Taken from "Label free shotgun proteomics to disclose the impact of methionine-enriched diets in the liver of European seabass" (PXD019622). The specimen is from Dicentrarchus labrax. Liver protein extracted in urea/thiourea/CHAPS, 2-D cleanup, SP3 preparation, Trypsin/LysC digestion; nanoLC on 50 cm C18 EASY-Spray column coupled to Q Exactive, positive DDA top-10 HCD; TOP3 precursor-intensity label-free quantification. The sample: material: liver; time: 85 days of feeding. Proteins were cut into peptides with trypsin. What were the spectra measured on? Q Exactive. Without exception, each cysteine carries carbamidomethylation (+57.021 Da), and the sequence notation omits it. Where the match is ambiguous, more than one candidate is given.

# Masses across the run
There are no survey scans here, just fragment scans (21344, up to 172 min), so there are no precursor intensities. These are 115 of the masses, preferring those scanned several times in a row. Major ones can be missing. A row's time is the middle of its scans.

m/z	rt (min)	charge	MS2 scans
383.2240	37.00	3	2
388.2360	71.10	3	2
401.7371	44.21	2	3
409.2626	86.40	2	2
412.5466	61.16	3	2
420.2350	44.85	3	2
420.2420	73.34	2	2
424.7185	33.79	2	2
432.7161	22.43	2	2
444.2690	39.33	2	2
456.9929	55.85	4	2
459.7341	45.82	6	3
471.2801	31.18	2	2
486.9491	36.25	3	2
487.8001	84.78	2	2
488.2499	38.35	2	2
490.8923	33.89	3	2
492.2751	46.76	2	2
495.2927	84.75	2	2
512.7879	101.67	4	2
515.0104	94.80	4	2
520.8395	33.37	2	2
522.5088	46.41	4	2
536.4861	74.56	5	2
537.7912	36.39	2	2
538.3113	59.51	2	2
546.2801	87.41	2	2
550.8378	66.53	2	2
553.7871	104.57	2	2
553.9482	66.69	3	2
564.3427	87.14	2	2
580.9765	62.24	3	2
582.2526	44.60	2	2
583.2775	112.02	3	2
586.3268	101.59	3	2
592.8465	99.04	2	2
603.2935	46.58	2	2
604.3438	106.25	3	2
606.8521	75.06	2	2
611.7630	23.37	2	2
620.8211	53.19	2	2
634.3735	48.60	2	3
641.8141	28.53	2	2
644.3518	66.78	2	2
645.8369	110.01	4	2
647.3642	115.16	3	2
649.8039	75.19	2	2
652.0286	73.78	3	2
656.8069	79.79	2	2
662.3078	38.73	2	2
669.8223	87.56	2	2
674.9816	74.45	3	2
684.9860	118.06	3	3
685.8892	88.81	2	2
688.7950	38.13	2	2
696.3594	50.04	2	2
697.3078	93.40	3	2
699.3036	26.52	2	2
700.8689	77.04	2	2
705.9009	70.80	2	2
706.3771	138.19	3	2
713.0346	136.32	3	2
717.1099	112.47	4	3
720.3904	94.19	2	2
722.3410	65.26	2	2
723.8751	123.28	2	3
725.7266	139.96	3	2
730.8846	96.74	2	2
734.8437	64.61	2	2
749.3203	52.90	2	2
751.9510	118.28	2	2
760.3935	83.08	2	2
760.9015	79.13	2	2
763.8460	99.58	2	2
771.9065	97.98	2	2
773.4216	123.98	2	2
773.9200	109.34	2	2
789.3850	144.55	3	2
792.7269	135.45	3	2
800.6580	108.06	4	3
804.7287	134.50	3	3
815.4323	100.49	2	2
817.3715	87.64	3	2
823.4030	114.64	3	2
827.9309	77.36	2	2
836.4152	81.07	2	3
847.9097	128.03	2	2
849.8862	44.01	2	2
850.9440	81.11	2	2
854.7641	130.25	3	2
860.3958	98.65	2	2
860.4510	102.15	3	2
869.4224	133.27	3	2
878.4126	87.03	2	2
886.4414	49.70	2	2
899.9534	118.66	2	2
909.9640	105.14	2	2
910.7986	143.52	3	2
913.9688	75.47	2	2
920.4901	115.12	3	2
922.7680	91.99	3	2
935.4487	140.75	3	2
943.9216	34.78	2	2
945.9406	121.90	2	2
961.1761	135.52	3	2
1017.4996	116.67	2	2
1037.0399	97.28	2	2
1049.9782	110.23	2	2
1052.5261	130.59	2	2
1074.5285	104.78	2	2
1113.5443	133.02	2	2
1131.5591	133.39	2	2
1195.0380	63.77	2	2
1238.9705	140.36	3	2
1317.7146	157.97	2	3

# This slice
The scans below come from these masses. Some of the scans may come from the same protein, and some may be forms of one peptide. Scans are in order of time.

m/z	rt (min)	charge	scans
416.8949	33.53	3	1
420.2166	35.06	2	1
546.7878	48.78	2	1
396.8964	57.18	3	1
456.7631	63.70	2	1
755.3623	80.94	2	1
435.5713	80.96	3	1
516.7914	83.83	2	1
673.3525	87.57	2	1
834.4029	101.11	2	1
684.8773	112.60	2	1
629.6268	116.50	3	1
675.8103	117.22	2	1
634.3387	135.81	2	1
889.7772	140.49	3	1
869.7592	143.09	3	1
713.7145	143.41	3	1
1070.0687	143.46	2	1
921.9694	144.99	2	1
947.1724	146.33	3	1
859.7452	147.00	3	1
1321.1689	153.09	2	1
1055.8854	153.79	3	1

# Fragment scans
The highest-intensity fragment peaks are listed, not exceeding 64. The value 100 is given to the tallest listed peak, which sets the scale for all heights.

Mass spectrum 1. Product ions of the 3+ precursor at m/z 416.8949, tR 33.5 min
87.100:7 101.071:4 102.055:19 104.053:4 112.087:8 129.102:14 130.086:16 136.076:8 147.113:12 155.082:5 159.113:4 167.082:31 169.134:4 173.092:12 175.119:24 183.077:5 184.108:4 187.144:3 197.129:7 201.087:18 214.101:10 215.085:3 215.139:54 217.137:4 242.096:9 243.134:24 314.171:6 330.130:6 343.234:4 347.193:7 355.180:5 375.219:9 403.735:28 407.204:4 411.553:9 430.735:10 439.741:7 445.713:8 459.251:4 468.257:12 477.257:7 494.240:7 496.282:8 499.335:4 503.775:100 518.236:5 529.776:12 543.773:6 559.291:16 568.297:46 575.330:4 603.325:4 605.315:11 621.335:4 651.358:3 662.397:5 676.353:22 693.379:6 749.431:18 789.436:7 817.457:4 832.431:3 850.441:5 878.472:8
First choice: LEAEIAQYRR - 99%
Explained peaks:
mz,ion
101.071,immonium Q
102.055,immonium E
112.087,immonium R-NH3
136.076,immonium Y
173.092,internal EA-CO
175.119,y1
183.077,internal EA-H2O
201.087,internal EA
215.139,a2
243.134,b2
314.171,b3
330.130,internal EAE
347.193,y5^2+
403.735,y6^2+
459.251,y7-H2O^2+
468.257,y7^2+
477.257,y3-NH3
503.775,y8^2+
559.291,y9-H2O^2+
568.297,y9^2+
605.315,y4-NH3
676.353,y5-NH3
693.379,y5
789.436,y6-NH3

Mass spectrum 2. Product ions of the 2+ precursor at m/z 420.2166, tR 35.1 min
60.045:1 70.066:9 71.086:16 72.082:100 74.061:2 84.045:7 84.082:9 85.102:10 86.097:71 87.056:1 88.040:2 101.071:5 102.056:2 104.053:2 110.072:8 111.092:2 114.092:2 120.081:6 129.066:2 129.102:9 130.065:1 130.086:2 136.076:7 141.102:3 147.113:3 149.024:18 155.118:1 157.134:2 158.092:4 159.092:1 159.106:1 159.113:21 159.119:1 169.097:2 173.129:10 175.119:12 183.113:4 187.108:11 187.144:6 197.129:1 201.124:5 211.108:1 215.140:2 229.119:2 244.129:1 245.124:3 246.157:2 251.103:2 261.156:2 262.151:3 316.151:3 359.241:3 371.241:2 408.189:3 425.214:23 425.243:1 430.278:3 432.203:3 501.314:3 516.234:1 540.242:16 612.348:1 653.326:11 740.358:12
First choice: VSLDYSR - 99%
Explained peaks:
mz,ion
60.045,immonium S
72.082,immonium V
86.097,immonium L/I
88.040,immonium D
136.076,immonium Y
158.092,y1-NH3
159.113,a2
169.097,b2-H2O
173.129,internal SL-CO
175.119,y1
183.113,internal SL-H2O
187.108,b2
201.124,internal SL
229.119,internal LD
245.124,y2-NH3
251.103,internal YS
262.151,y2
316.151,internal SLD
408.189,y3-NH3
425.214,y3
540.242,y4
653.326,y5
740.358,y6
Likely also present: KEEELQAALAR [z=3] - y2 246.157, y3 359.241, y4 430.278, y5 501.314, b4 516.234

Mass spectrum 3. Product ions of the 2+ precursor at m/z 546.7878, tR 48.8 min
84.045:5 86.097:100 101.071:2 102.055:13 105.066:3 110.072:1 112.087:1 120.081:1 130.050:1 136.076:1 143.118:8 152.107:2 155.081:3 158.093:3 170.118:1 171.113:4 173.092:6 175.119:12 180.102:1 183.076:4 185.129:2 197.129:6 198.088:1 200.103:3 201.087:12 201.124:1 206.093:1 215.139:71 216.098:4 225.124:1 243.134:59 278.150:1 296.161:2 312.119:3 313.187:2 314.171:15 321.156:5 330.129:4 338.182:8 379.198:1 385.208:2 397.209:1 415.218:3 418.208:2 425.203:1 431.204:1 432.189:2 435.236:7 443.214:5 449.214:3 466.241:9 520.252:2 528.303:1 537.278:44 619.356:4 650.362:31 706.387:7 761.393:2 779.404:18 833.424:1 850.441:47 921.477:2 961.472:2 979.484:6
Relative to scan 1, this peptide measures about 156.10 Da lighter. Recurring here: scan 1's b2, b3 and y1. Shifted by that mass: that scan's y5 to 537.278 (y4 here).
First choice: LEAEIAQYR - 99%
Explained peaks:
mz,ion
84.045,immonium E-H2O
86.097,immonium L/I
101.071,immonium Q
102.055,immonium E
112.087,immonium R-NH3
136.076,immonium Y
158.093,y1-NH3
173.092,internal EA-CO
175.119,y1
183.076,internal EA-H2O
185.129,internal IA
200.103,internal AQ
201.087,internal EA
215.139,a2
225.124,b2-H2O
243.134,b2
296.161,b3-H2O
312.119,internal EAE-H2O
313.187,internal IAQ
314.171,b3
321.156,y2-NH3
330.129,internal EAE
338.182,y2
385.208,internal AEIA
415.218,a4
425.203,b4-H2O
443.214,b4
449.214,y3-NH3
466.241,y3
520.252,y4-NH3
537.278,y4
650.362,y5
761.393,y6-H2O
779.404,y6
850.441,y7
961.472,y8-H2O
979.484,y8

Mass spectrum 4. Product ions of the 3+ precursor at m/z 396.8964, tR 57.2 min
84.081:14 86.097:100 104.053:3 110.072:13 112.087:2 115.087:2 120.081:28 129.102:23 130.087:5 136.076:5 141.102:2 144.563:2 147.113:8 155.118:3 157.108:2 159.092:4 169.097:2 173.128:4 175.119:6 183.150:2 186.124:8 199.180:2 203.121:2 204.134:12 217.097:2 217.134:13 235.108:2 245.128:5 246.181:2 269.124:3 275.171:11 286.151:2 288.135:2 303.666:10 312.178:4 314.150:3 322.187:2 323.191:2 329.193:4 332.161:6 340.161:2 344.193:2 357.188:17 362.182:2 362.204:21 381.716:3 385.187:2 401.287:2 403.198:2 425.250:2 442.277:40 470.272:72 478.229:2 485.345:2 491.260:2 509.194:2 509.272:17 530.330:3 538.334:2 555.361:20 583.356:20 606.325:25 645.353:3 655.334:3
First choice: REALLPFSAGK - 99%
Explained peaks:
mz,ion
84.081,immonium K-NH3
86.097,immonium L/I
112.087,immonium R-NH3
120.081,immonium F
129.102,y1-H2O
130.087,y1-NH3
147.113,y1
186.124,y2-H2O
204.134,y2
217.097,internal FS-H2O
217.134,internal PF-CO
235.108,internal FS
245.128,internal PF
269.124,b2-NH3
275.171,y3
286.151,b2
303.666,y6^2+
314.150,internal PFS-H2O
329.193,a3
332.161,internal PFS
340.161,b3-NH3
344.193,y4-H2O
357.188,b3
362.204,y4
403.198,internal PFSA
442.277,a4
470.272,b4
491.260,y5-H2O
509.272,y5
555.361,a5
583.356,b5
606.325,y6

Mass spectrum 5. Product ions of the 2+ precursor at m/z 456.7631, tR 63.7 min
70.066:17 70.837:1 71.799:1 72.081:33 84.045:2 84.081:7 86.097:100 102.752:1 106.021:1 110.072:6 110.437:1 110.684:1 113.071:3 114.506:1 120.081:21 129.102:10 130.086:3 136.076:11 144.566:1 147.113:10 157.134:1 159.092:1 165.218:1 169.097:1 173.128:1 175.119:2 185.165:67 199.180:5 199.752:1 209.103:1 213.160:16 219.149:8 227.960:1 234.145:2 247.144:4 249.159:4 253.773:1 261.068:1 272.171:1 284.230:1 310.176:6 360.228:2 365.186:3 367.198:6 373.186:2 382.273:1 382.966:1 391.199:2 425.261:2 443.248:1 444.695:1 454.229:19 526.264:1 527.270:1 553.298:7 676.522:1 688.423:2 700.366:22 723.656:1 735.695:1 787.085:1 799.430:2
First choice: LVFVSGYK - 99%
Explained peaks:
mz,ion
72.081,immonium V
84.081,immonium K-NH3
86.097,immonium L/I
120.081,immonium F
129.102,y1-H2O
130.086,y1-NH3
136.076,immonium Y
147.113,y1
185.165,a2
213.160,b2
219.149,internal VF-CO
247.144,internal VF
310.176,y2
360.228,b3
367.198,y3
391.199,internal FVSG
454.229,y4
553.298,y5
700.366,y6
799.430,y7

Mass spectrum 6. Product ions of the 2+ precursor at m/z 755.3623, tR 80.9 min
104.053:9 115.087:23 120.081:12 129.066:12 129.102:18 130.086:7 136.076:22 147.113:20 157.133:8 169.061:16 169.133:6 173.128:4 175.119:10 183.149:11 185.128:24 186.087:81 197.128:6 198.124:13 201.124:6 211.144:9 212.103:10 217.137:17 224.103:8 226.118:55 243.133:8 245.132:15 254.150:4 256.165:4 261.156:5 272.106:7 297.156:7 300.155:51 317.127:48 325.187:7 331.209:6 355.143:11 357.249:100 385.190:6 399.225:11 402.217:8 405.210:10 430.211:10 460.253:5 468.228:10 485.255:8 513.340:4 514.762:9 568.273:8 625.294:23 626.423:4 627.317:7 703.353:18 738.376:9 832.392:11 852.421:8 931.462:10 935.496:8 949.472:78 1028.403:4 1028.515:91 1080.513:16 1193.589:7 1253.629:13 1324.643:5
First choice: GQMLMPNIGYGSNK - 99%
Explained peaks:
mz,ion
104.053,immonium M
129.102,y1-H2O
130.086,y1-NH3
136.076,immonium Y
147.113,y1
169.061,b2-NH3
186.087,b2
261.156,y2
317.127,b3
325.187,internal PNI
402.217,a4
405.210,y4
430.211,b4
568.273,y5
625.294,y6
738.376,y7
852.421,y8
931.462,y9-H2O
949.472,y9
1080.513,y10
1193.589,y11
1324.643,y12
Likely also present: LAAPQPVEGWEGVR [z=2] - y1 175.119, b2 185.128, b3 256.165, y3 331.209, y4 460.253, y6 703.353, y7 832.392, y9 1028.515, y11 1253.629

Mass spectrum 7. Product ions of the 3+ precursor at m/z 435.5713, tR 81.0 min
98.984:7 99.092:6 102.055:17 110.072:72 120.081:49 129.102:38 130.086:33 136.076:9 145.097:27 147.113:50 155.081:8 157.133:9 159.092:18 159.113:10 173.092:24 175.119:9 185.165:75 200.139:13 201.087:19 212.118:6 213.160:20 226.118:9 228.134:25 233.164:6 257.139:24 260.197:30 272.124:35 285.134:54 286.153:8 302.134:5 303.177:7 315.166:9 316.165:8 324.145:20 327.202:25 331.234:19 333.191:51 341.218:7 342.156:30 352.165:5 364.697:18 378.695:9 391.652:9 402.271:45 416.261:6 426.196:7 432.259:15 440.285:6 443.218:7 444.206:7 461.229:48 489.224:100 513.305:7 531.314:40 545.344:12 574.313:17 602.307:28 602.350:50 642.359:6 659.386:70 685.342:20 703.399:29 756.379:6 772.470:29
First choice: HFGFLTAEAALK - 99%
Explained peaks:
mz,ion
102.055,immonium E
110.072,immonium H
120.081,immonium F
129.102,y1-H2O
130.086,y1-NH3
145.097,internal TA-CO
147.113,y1
155.081,internal TA-H2O
173.092,internal TA
201.087,internal AE
257.139,a2
260.197,y2
272.124,internal AEA
285.134,b2
302.134,internal TAE
324.145,b3-H2O
331.234,y3
342.156,b3
352.165,internal FGF
378.695,b7-H2O^2+
402.271,y4
443.218,b8-H2O^2+
461.229,a4
489.224,b4
513.305,y5-H2O
531.314,y5
574.313,a5
602.307,b5
602.350,y6
685.342,b6-H2O
703.399,y7
756.379,b7-H2O

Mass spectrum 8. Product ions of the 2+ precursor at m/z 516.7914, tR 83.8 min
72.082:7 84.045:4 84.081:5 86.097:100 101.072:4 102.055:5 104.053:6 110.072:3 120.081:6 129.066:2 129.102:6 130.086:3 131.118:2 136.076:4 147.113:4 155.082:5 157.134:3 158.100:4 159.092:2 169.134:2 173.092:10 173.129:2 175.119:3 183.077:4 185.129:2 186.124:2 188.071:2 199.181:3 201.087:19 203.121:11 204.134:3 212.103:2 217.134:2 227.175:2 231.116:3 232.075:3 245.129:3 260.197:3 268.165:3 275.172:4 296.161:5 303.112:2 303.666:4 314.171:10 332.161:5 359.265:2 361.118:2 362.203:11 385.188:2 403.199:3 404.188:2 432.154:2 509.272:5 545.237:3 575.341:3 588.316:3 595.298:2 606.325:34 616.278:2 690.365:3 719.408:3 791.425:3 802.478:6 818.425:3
Compared with scan 4, the neutral mass is about 156.10 Da lighter. The peaks in common include that scan's y1, y2, y3, y4, y5, y6 and y6^2+. Shifted by that mass: that scan's b3 to 201.087 (b2 here), b4 to 314.171 (b3 here).
First choice: EALLPFSAGK - 99%
Explained peaks:
mz,ion
84.045,immonium E-H2O
84.081,immonium K-NH3
86.097,immonium L/I
101.072,internal AG-CO
102.055,a1
120.081,immonium F
129.066,internal AG
129.102,y1-H2O
130.086,y1-NH3
147.113,y1
157.134,internal AL-CO
173.092,a2
183.077,b2-H2O
185.129,internal AL
186.124,y2-H2O
199.181,internal LL-CO
201.087,b2
204.134,y2
217.134,internal PF-CO
227.175,internal LL
245.129,internal PF
275.172,y3
296.161,b3-H2O
303.666,y6^2+
314.171,b3
332.161,internal PFS
362.203,y4
403.199,internal PFSA
509.272,y5
588.316,y6-H2O
606.325,y6
719.408,y7
Likely also present: ACAELALGADSEVLK [z=3] - b2 232.075, y2 260.197, b3 303.112, y3 359.265, b4 432.154, b5 545.237, y5 575.341, b6 616.278, y6 690.365, y8 818.425

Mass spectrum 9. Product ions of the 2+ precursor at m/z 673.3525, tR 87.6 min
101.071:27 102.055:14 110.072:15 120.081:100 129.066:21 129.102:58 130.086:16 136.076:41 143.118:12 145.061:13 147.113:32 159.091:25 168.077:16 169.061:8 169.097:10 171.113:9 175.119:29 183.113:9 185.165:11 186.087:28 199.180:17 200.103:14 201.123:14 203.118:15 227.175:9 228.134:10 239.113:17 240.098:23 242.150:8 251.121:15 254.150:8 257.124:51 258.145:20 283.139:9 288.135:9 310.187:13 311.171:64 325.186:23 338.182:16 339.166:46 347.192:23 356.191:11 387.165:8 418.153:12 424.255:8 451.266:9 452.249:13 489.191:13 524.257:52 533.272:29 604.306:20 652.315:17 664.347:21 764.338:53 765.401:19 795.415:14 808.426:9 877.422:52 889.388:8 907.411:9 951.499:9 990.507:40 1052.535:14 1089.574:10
First choice: QGAVLICAWAEK - 99%
Explained peaks:
mz,ion
101.071,a1
102.055,immonium E
129.066,internal GA
129.102,y1-H2O
130.086,y1-NH3
143.118,internal AV-CO
147.113,y1
159.091,immonium W
168.077,b2-H2O
169.061,b2-NH3
171.113,internal AV
186.087,b2
199.180,internal LI-CO
227.175,internal LI
228.134,internal GAV
239.113,b3-H2O
240.098,b3-NH3
257.124,b3
258.145,y2-H2O
338.182,b4-H2O
339.166,b4-NH3
347.192,y3
356.191,b4
387.165,internal WAE
418.153,internal CAW
451.266,b5-H2O
452.249,b5-NH3
489.191,internal CAWA
533.272,y4
604.306,y5
664.347,precursor-H2O^2+
764.338,y6
795.415,b8-H2O
877.422,y7
990.507,y8
1052.535,b10-H2O
1089.574,y9

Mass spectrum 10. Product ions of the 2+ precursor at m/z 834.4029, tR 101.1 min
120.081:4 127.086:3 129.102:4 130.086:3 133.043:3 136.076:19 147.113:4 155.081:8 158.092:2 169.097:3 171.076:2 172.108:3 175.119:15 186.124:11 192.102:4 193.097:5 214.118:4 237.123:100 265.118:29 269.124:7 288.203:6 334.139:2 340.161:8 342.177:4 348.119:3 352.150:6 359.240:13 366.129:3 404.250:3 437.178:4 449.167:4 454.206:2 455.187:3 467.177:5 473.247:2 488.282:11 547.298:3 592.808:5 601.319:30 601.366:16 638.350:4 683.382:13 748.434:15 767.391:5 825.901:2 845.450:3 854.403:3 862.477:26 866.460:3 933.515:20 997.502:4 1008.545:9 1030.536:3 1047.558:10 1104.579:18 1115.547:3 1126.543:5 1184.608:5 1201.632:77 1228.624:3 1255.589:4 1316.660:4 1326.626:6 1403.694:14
First choice: TYSDPGNANFLEAIR - 99%
Explained peaks:
mz,ion
120.081,immonium F
127.086,internal PG-CO
136.076,immonium Y
155.081,internal PG
158.092,y1-NH3
175.119,y1
237.123,a2
265.118,b2
269.124,internal PGN
288.203,y2
334.139,b3-H2O
340.161,internal PGNA
348.119,internal YSD-H2O
352.150,b3
359.240,y3
366.129,internal YSD
449.167,b4-H2O
454.206,internal PGNAN
467.177,b4
488.282,y4
592.808,y11-NH3^2+
601.319,y11^2+
601.366,y5
748.434,y6
845.450,y7-NH3
862.477,y7
933.515,y8
1030.536,y9-NH3
1047.558,y9
1104.579,y10
1184.608,y11-NH3
1201.632,y11
1316.660,y12
1403.694,y13

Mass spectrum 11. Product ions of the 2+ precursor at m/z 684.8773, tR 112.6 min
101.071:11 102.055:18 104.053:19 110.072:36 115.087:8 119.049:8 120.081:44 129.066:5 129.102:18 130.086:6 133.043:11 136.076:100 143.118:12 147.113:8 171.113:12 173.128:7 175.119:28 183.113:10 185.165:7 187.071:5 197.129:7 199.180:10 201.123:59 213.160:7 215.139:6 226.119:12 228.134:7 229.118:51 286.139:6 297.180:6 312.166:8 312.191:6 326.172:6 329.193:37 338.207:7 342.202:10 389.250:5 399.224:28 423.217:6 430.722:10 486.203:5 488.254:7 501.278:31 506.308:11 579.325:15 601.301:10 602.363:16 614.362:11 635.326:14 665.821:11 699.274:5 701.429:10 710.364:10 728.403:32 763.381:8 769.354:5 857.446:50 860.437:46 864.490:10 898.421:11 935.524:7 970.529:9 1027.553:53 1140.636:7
First choice: DLIGIENLTAPGR - 99%
Explained peaks:
mz,ion
102.055,immonium E
175.119,y1
201.123,a2
226.119,internal APG
229.118,b2
312.166,y3-NH3
329.193,y3
342.202,b3
399.224,b4
501.278,y5
614.362,y6
728.403,y7
857.446,y8
970.529,y9
1027.553,y10
1140.636,y11
Likely also present: VTHDMDMCYGMMGSLFR [z=3] - y5 579.325, b6 699.274, y6 710.364, y8 898.421

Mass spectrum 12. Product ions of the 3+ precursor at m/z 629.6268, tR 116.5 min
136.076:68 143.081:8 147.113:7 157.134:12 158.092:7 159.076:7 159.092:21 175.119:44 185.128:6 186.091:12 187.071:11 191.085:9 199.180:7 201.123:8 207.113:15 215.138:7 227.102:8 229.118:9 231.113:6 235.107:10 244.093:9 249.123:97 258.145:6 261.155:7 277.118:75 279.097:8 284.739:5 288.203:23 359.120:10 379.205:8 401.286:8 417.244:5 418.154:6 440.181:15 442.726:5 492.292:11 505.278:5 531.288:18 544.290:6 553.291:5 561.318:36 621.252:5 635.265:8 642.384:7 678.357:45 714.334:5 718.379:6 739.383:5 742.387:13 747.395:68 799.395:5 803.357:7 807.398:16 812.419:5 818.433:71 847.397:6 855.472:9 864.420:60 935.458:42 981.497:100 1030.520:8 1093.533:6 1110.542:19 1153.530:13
First choice: LDGGEYVSMAGEFNELR - 99%
Explained peaks:
mz,ion
136.076,immonium Y
158.092,y1-NH3
175.119,y1
201.123,a2
229.118,b2
244.093,internal GGE
258.145,a3
288.203,y2
359.120,internal DGGE
417.244,y3
531.288,y4
635.265,b6
678.357,y5
803.357,b8-H2O
807.398,y6
847.397,y7-NH3
864.420,y7
935.458,y8
1153.530,y10

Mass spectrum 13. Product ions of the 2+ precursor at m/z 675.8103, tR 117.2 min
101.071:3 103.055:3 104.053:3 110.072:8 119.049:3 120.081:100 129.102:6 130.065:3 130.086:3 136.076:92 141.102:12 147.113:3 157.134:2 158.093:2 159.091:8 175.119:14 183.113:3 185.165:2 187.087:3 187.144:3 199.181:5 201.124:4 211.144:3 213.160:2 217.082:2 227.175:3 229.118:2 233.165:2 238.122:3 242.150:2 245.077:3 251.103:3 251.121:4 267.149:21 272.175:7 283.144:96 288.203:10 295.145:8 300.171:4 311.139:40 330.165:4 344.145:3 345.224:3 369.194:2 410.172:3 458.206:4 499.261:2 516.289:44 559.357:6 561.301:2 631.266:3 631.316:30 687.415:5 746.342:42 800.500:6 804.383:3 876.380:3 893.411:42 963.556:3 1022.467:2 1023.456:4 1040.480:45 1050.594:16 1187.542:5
First choice: YFFFDDGNGLR - 99%
Explained peaks:
mz,ion
120.081,immonium F
136.076,immonium Y
158.093,y1-NH3
175.119,y1
267.149,internal FF-CO
283.144,a2
288.203,y2
295.145,internal FF
311.139,b2
345.224,y3
410.172,internal FFD
458.206,b3
499.261,y5-NH3
516.289,y5
631.316,y6
746.342,y7
876.380,y8-NH3
893.411,y8
1022.467,y9-H2O
1023.456,y9-NH3
1040.480,y9
1187.542,y10

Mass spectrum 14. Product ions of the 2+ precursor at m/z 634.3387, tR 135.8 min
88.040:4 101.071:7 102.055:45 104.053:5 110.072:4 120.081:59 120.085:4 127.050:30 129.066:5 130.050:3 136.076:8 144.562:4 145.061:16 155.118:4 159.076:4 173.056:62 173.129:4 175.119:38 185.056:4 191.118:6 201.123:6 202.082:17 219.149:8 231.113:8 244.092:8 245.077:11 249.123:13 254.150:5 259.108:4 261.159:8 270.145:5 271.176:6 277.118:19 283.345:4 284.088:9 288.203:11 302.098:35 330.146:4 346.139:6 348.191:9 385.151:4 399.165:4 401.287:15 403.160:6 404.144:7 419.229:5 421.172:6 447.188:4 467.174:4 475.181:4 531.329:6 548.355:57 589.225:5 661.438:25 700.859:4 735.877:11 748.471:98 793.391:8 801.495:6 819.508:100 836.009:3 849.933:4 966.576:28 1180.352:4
First choice: GDEFASIFLIR - 99%
Explained peaks:
mz,ion
88.040,immonium D
102.055,immonium E
120.081,immonium F
145.061,a2
159.076,internal AS
173.056,b2
173.129,internal SI-CO
175.119,y1
201.123,internal SI
245.077,internal DE
249.123,internal EF-CO
259.108,internal EF-H2O
261.159,internal IF
271.176,y2-NH3
277.118,internal EF
284.088,b3-H2O
288.203,y2
302.098,b3
348.191,internal SIF
401.287,y3
419.229,internal FASI
531.329,y4-NH3
548.355,y4
589.225,b6-H2O
661.438,y5
748.471,y6
801.495,y7-H2O
819.508,y7
966.576,y8

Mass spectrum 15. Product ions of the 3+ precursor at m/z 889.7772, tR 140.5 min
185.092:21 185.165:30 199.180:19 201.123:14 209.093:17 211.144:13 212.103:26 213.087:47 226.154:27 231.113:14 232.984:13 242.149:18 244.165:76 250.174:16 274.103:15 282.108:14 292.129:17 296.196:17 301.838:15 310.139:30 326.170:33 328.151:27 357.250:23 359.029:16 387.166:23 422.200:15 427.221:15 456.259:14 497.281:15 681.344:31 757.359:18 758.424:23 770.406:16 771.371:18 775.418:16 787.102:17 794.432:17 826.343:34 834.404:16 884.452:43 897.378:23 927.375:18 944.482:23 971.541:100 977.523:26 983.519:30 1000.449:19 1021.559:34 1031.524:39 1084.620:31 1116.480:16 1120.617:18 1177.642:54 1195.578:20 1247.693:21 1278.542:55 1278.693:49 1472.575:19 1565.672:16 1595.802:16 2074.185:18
First choice: IIWDENIVPTEYYSGEGCLALPK - 90%
Explained peaks:
mz,ion
199.180,a2
226.154,y2-H2O
244.165,y2
357.250,y3
758.424,y7
771.371,b6
884.452,b7
944.482,y9
983.519,b8
1031.524,y10

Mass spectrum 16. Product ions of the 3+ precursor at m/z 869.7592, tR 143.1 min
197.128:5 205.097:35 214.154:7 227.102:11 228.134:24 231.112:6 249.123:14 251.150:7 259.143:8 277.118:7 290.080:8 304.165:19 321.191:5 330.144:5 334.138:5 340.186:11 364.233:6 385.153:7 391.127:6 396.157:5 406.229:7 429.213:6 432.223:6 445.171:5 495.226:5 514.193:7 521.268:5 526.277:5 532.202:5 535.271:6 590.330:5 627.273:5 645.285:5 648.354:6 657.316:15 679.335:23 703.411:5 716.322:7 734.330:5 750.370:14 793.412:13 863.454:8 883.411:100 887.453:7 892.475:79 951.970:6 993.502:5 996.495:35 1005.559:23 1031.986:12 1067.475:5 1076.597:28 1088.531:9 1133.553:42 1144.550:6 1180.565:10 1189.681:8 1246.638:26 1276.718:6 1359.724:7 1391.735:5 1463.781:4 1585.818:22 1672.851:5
First choice: GFVQLCETSPEILHLPEMGFFR - 99%
Explained peaks:
mz,ion
205.097,b2
227.102,internal PE
228.134,internal VQ
251.150,internal LH
290.080,internal CE
304.165,b3
340.186,internal PEI
364.233,internal ILH
391.127,internal CET
432.223,b4
526.277,y4
590.330,internal PEILH
657.316,y5
703.411,internal PEILHL
793.412,y13^2+
883.411,y7
887.453,y15^2+
951.970,y16^2+
996.495,y8
1031.986,y17^2+
1088.531,y18^2+
1133.553,y9
1246.638,y10
1359.724,y11
1585.818,y13
1672.851,y14

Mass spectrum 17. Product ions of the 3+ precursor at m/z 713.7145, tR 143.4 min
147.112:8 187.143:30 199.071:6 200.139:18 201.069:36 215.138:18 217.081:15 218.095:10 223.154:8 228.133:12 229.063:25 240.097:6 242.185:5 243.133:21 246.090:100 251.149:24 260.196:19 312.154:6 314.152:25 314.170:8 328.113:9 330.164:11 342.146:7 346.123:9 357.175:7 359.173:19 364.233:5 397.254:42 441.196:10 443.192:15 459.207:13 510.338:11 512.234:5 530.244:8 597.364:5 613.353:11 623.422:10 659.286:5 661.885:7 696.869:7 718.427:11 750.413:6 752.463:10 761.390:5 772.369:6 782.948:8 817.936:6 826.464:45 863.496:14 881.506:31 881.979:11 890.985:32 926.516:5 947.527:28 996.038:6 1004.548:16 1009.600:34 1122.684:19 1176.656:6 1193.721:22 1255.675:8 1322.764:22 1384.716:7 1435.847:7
First choice: MNLESEIEALKEELIHLK - 99%
Explained peaks:
mz,ion
147.112,y1
199.071,internal ES-H2O
200.139,internal NL-CO
215.138,internal LE-CO
217.081,internal ES
218.095,a2
223.154,internal IH-CO
228.133,internal NL
229.063,b2-NH3
242.185,y2-H2O
243.133,internal LE
246.090,b2
251.149,internal IH
260.196,y2
312.154,internal LES-H2O
314.170,internal IEA
328.113,internal ESE-H2O
330.164,internal LES
342.146,b3-NH3
346.123,internal ESE
357.175,internal NLE
359.173,b3
364.233,internal LIH
397.254,y3
459.207,internal LESE
510.338,y4
597.364,y10^2+
623.422,y5
661.885,y11^2+
718.427,y12^2+
752.463,y6
782.948,y13^2+
826.464,y14^2+
863.496,y7-H2O
881.506,y7
881.979,y15-H2O^2+
890.985,y15^2+
947.527,y16^2+
996.038,y17-NH3^2+
1004.548,y17^2+
1009.600,y8
1122.684,y9
1193.721,y10
1322.764,y11
1435.847,y12

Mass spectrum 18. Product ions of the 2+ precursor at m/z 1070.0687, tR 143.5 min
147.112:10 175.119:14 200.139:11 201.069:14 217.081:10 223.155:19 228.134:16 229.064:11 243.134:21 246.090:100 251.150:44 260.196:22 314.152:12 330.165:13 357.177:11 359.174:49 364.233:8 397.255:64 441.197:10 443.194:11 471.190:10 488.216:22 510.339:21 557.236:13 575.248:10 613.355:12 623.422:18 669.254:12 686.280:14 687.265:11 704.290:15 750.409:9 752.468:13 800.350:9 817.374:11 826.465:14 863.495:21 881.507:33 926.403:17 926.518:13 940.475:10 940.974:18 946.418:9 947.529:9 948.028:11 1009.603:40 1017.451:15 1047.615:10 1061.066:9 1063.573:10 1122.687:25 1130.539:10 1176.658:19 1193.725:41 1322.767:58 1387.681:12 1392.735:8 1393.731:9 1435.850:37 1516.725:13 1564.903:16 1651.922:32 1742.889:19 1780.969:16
The same neutral mass as scan 17, in a different charge state and at about the same time. Shared peaks include that scan's y7, y8, y9, y10, y11, y12, y14^2+ and y16^2+.
First choice: MNLESEIEALKEELIHLK - 99%
Explained peaks:
mz,ion
147.112,y1
200.139,internal NL-CO
217.081,internal ES
223.155,internal IH-CO
228.134,internal NL
229.064,b2-NH3
243.134,internal LE
246.090,b2
251.150,internal IH
260.196,y2
330.165,internal LES
357.177,internal NLE
359.174,b3
364.233,internal LIH
397.255,y3
471.190,b4-NH3
488.216,b4
510.339,y4
557.236,b5-H2O
575.248,b5
623.422,y5
686.280,b6-H2O
687.265,b6-NH3
704.290,b6
752.468,y6
800.350,b7-NH3
817.374,b7
826.465,y14^2+
863.495,y7-H2O
881.507,y7
940.475,b16^2+
940.974,b16^2+ iso1
946.418,b8
947.529,y16^2+
948.028,y16^2+ iso1
1009.603,y8
1017.451,b9
1061.066,precursor-H2O^2+
1122.687,y9
1130.539,b10
1193.725,y10
1322.767,y11
1387.681,b12
1435.850,y12
1516.725,b13
1564.903,y13
1651.922,y14
1742.889,b15
1780.969,y15

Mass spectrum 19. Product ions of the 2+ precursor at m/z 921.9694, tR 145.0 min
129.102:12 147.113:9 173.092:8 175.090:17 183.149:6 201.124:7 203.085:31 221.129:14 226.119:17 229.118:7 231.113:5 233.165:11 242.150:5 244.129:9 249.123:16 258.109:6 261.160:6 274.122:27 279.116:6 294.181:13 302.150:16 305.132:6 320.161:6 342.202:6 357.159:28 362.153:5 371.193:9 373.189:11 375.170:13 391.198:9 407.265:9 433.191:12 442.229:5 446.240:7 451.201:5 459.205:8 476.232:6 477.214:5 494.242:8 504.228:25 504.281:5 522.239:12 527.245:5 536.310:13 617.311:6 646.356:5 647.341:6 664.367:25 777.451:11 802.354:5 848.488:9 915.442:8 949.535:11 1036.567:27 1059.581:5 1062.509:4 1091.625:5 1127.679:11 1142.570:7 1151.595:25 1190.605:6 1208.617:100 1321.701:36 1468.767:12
First choice: unidentified

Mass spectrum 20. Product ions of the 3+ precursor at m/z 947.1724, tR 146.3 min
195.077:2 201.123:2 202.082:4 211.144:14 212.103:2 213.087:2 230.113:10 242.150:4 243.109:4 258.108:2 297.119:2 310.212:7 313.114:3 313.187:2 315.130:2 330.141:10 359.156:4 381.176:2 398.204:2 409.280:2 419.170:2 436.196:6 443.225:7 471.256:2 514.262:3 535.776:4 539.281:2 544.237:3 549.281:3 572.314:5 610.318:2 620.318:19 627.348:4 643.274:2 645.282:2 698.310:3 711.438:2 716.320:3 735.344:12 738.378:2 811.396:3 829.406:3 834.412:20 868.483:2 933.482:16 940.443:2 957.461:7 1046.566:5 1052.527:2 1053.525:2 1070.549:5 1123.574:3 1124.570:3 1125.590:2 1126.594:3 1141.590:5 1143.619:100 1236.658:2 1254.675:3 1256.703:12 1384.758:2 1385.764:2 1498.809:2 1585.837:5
First choice: TQEGQTALQLAISNQLPLVVDAICTR - 99%
Explained peaks:
mz,ion
201.123,internal IS
202.082,internal SN
211.144,internal LP
212.103,b2-H2O
213.087,b2-NH3
230.113,b2
242.150,internal LQ
243.109,internal NQ
258.108,internal QE
297.119,internal QEG-H2O
310.212,internal PLV
313.187,internal ALQ
315.130,internal QEG
330.141,internal SNQ
359.156,b3
409.280,internal PLVV
419.170,y3-NH3
436.196,y3
443.225,internal ISNQ
544.237,b5
549.281,y4
572.314,y10^2+
620.318,y5
645.282,b6
698.310,b7-H2O
716.320,b7
735.344,y6
811.396,b8-H2O
829.406,b8
834.412,y7
933.482,y8
940.443,b9-NH3
957.461,b9
1046.566,y9
1052.527,b10-H2O
1053.525,b10-NH3
1070.549,b10
1123.574,b11-H2O
1124.570,b11-H2O iso1
1126.594,y10-NH3
1141.590,b11
1143.619,y10
1236.658,b12-H2O
1254.675,b12
1256.703,y11
1384.758,y12
1385.764,y12 iso1
1498.809,y13
1585.837,y14

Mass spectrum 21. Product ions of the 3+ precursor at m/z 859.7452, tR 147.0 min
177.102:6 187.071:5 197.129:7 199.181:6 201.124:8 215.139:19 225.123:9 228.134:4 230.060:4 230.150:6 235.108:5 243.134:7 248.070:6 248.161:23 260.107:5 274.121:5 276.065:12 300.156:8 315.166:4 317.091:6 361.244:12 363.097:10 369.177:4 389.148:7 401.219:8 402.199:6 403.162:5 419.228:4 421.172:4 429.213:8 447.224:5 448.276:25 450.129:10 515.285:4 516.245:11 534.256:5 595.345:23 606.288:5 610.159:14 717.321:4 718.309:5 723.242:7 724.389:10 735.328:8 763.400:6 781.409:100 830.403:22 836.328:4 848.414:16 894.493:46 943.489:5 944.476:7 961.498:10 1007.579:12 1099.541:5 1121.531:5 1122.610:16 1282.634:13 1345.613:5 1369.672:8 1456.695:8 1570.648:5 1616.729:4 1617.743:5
First choice: ELGFSSNLLCSSCDLLGEFSLTK - 99%
Explained peaks:
mz,ion
187.071,internal GE
201.124,internal SL
215.139,a2
225.123,b2-H2O
228.134,internal NL
230.060,internal CS-H2O
230.150,y2-H2O
235.108,internal FS
243.134,b2
248.070,internal CS
248.161,y2
274.121,internal LC
276.065,internal CD
300.156,b3
315.166,internal SNL
361.244,y3
363.097,internal SCD
389.148,internal CDL
402.199,internal SSNL
419.228,a4
421.172,internal GEFS
429.213,b4-H2O
447.224,b4
448.276,y4
450.129,internal SSCD
516.245,b5-H2O
534.256,b5
595.345,y5
717.321,b7-H2O
718.309,b7-NH3
724.389,y6
735.328,b7
763.400,y7-H2O
781.409,y7
830.403,b8-H2O
848.414,b8
894.493,y8
943.489,b9-H2O
944.476,b9-NH3
961.498,b9
1007.579,y9
1121.531,b10
1122.610,y10
1282.634,y11
1369.672,y12
1456.695,y13
1570.648,b14
1616.729,y14
1617.743,y14 iso1

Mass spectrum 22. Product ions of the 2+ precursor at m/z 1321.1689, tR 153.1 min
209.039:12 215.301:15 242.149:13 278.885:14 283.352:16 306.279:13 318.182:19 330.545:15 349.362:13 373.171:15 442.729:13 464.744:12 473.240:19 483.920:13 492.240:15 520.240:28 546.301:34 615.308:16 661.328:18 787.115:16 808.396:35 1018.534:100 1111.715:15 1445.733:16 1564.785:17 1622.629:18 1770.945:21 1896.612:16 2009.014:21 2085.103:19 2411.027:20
First choice: SDLGFITFDLSADLQPIFDWNVK - 90%
Explained peaks:
mz,ion
242.149,internal LQ
318.182,internal LGF
373.171,b4
473.240,internal PIFD
520.240,b5
546.301,y4
615.308,b6-H2O
661.328,y5
808.396,y6
1018.534,y8
1445.733,y12
2009.014,y17

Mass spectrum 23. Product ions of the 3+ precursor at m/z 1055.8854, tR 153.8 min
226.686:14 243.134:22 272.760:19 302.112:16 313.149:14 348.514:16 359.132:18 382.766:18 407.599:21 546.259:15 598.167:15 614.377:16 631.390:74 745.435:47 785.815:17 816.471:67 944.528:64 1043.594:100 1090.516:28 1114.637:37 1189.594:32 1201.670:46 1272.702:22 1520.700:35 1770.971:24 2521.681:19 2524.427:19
First choice: ILQDYGDWVVFDSIIEASAVQANPFVLR - 90%
Explained peaks:
mz,ion
243.134,internal IE
302.112,internal DW
359.132,internal GDW
631.390,y5
745.435,y6
816.471,y7
944.528,y8
1043.594,y9
1090.516,b9
1114.637,y10
1189.594,b10
1201.670,y11
1272.702,y12
1520.700,b13-H2O

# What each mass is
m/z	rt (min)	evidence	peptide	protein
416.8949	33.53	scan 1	LEAEIAQYRR	Keratin 18a, tandem duplicate 1 (A0A8P4KAR8) (or a close relative)
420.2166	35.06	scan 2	VSLDYSR	pnp4b
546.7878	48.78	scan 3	LEAEIAQYR	Keratin 18a, tandem duplicate 1 (A0A8P4KAR8) (or a close relative)
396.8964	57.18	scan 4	REALLPFSAGK	Cytochrome P450, family 2, subfamily N, polypeptide 13 (A0A8C4EUE6)
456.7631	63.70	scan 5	LVFVSGYK	Cytochrome P450, family 2, subfamily N, polypeptide 13 (A0A8C4EUE6)
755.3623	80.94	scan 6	GQMLMPNIGYGSNK	rpl32
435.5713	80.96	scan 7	HFGFLTAEAALK	khk
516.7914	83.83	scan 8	EALLPFSAGK	Cytochrome P450, family 2, subfamily N, polypeptide 13 (A0A8C4EUE6)
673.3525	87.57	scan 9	QGAVLICAWAEK	khk
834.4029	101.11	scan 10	TYSDPGNANFLEAIR	NSFL1C
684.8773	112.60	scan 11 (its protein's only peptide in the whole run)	DLIGIENLTAPGR	FERM, ARHGEF and pleckstrin domain-containing protein 2 (A0A8C4I9Y5) (rests on one peptide)
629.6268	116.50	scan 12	LDGGEYVSMAGEFNELR	decr1
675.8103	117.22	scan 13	YFFFDDGNGLR	spcs3
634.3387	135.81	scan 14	GDEFASIFLIR	ankfy1
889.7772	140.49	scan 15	IIWDENIVPTEYYSGEGCLALPK	aqr
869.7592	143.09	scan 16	GFVQLCETSPEILHLPEMGFFR	st13
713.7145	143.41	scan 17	MNLESEIEALKEELIHLK	Keratin 18a, tandem duplicate 1 (A0A8P4KAR8) (or a close relative)
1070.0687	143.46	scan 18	MNLESEIEALKEELIHLK	Keratin 18a, tandem duplicate 1 (A0A8P4KAR8) (or a close relative)
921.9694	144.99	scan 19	unknown	-
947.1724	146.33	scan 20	TQEGQTALQLAISNQLPLVVDAICTR	ankfy1
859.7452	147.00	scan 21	ELGFSSNLLCSSCDLLGEFSLTK	Selenoprotein F (A0A8C4GHH0)
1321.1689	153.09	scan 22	SDLGFITFDLSADLQPIFDWNVK	spcs3
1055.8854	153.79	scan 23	ILQDYGDWVVFDSIIEASAVQANPFVLR	Plexin b2a, tandem duplicate 1 (A0A8C4EG40)

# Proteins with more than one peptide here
- Scans 1, 3, 17 and 18: 3 peptides of Keratin 18a, tandem duplicate 1 (LOC127377292, A0A8P4KAR8). These scans cover residues 203-220 and 379-388 of its 433 residues.
- Scans 4, 5 and 8: 3 peptides of Cytochrome P450, family 2, subfamily N, polypeptide 13 (A0A8C4EUE6). These scans cover residues 82-89 and 432-442 of its 498 residues.
- Scans 7 and 9: 2 peptides of Carbohydrate kinase PfkB domain-containing protein (khk, A0A8P4FYJ3). These scans cover residues 244-255 and 263-274 of its 350 residues.
- Scans 13 and 22: 2 peptides of Signal peptidase complex subunit 3 (spcs3, A0A8C4EYU1). These scans cover residues 61-83 and 127-137 of its 180 residues.
- Scans 14 and 20: 2 peptides of Ankyrin repeat and FYVE domain containing 1 (ankfy1, A0A8C4E7S8). These scans cover residues 303-313 and 647-672 of its 1164 residues.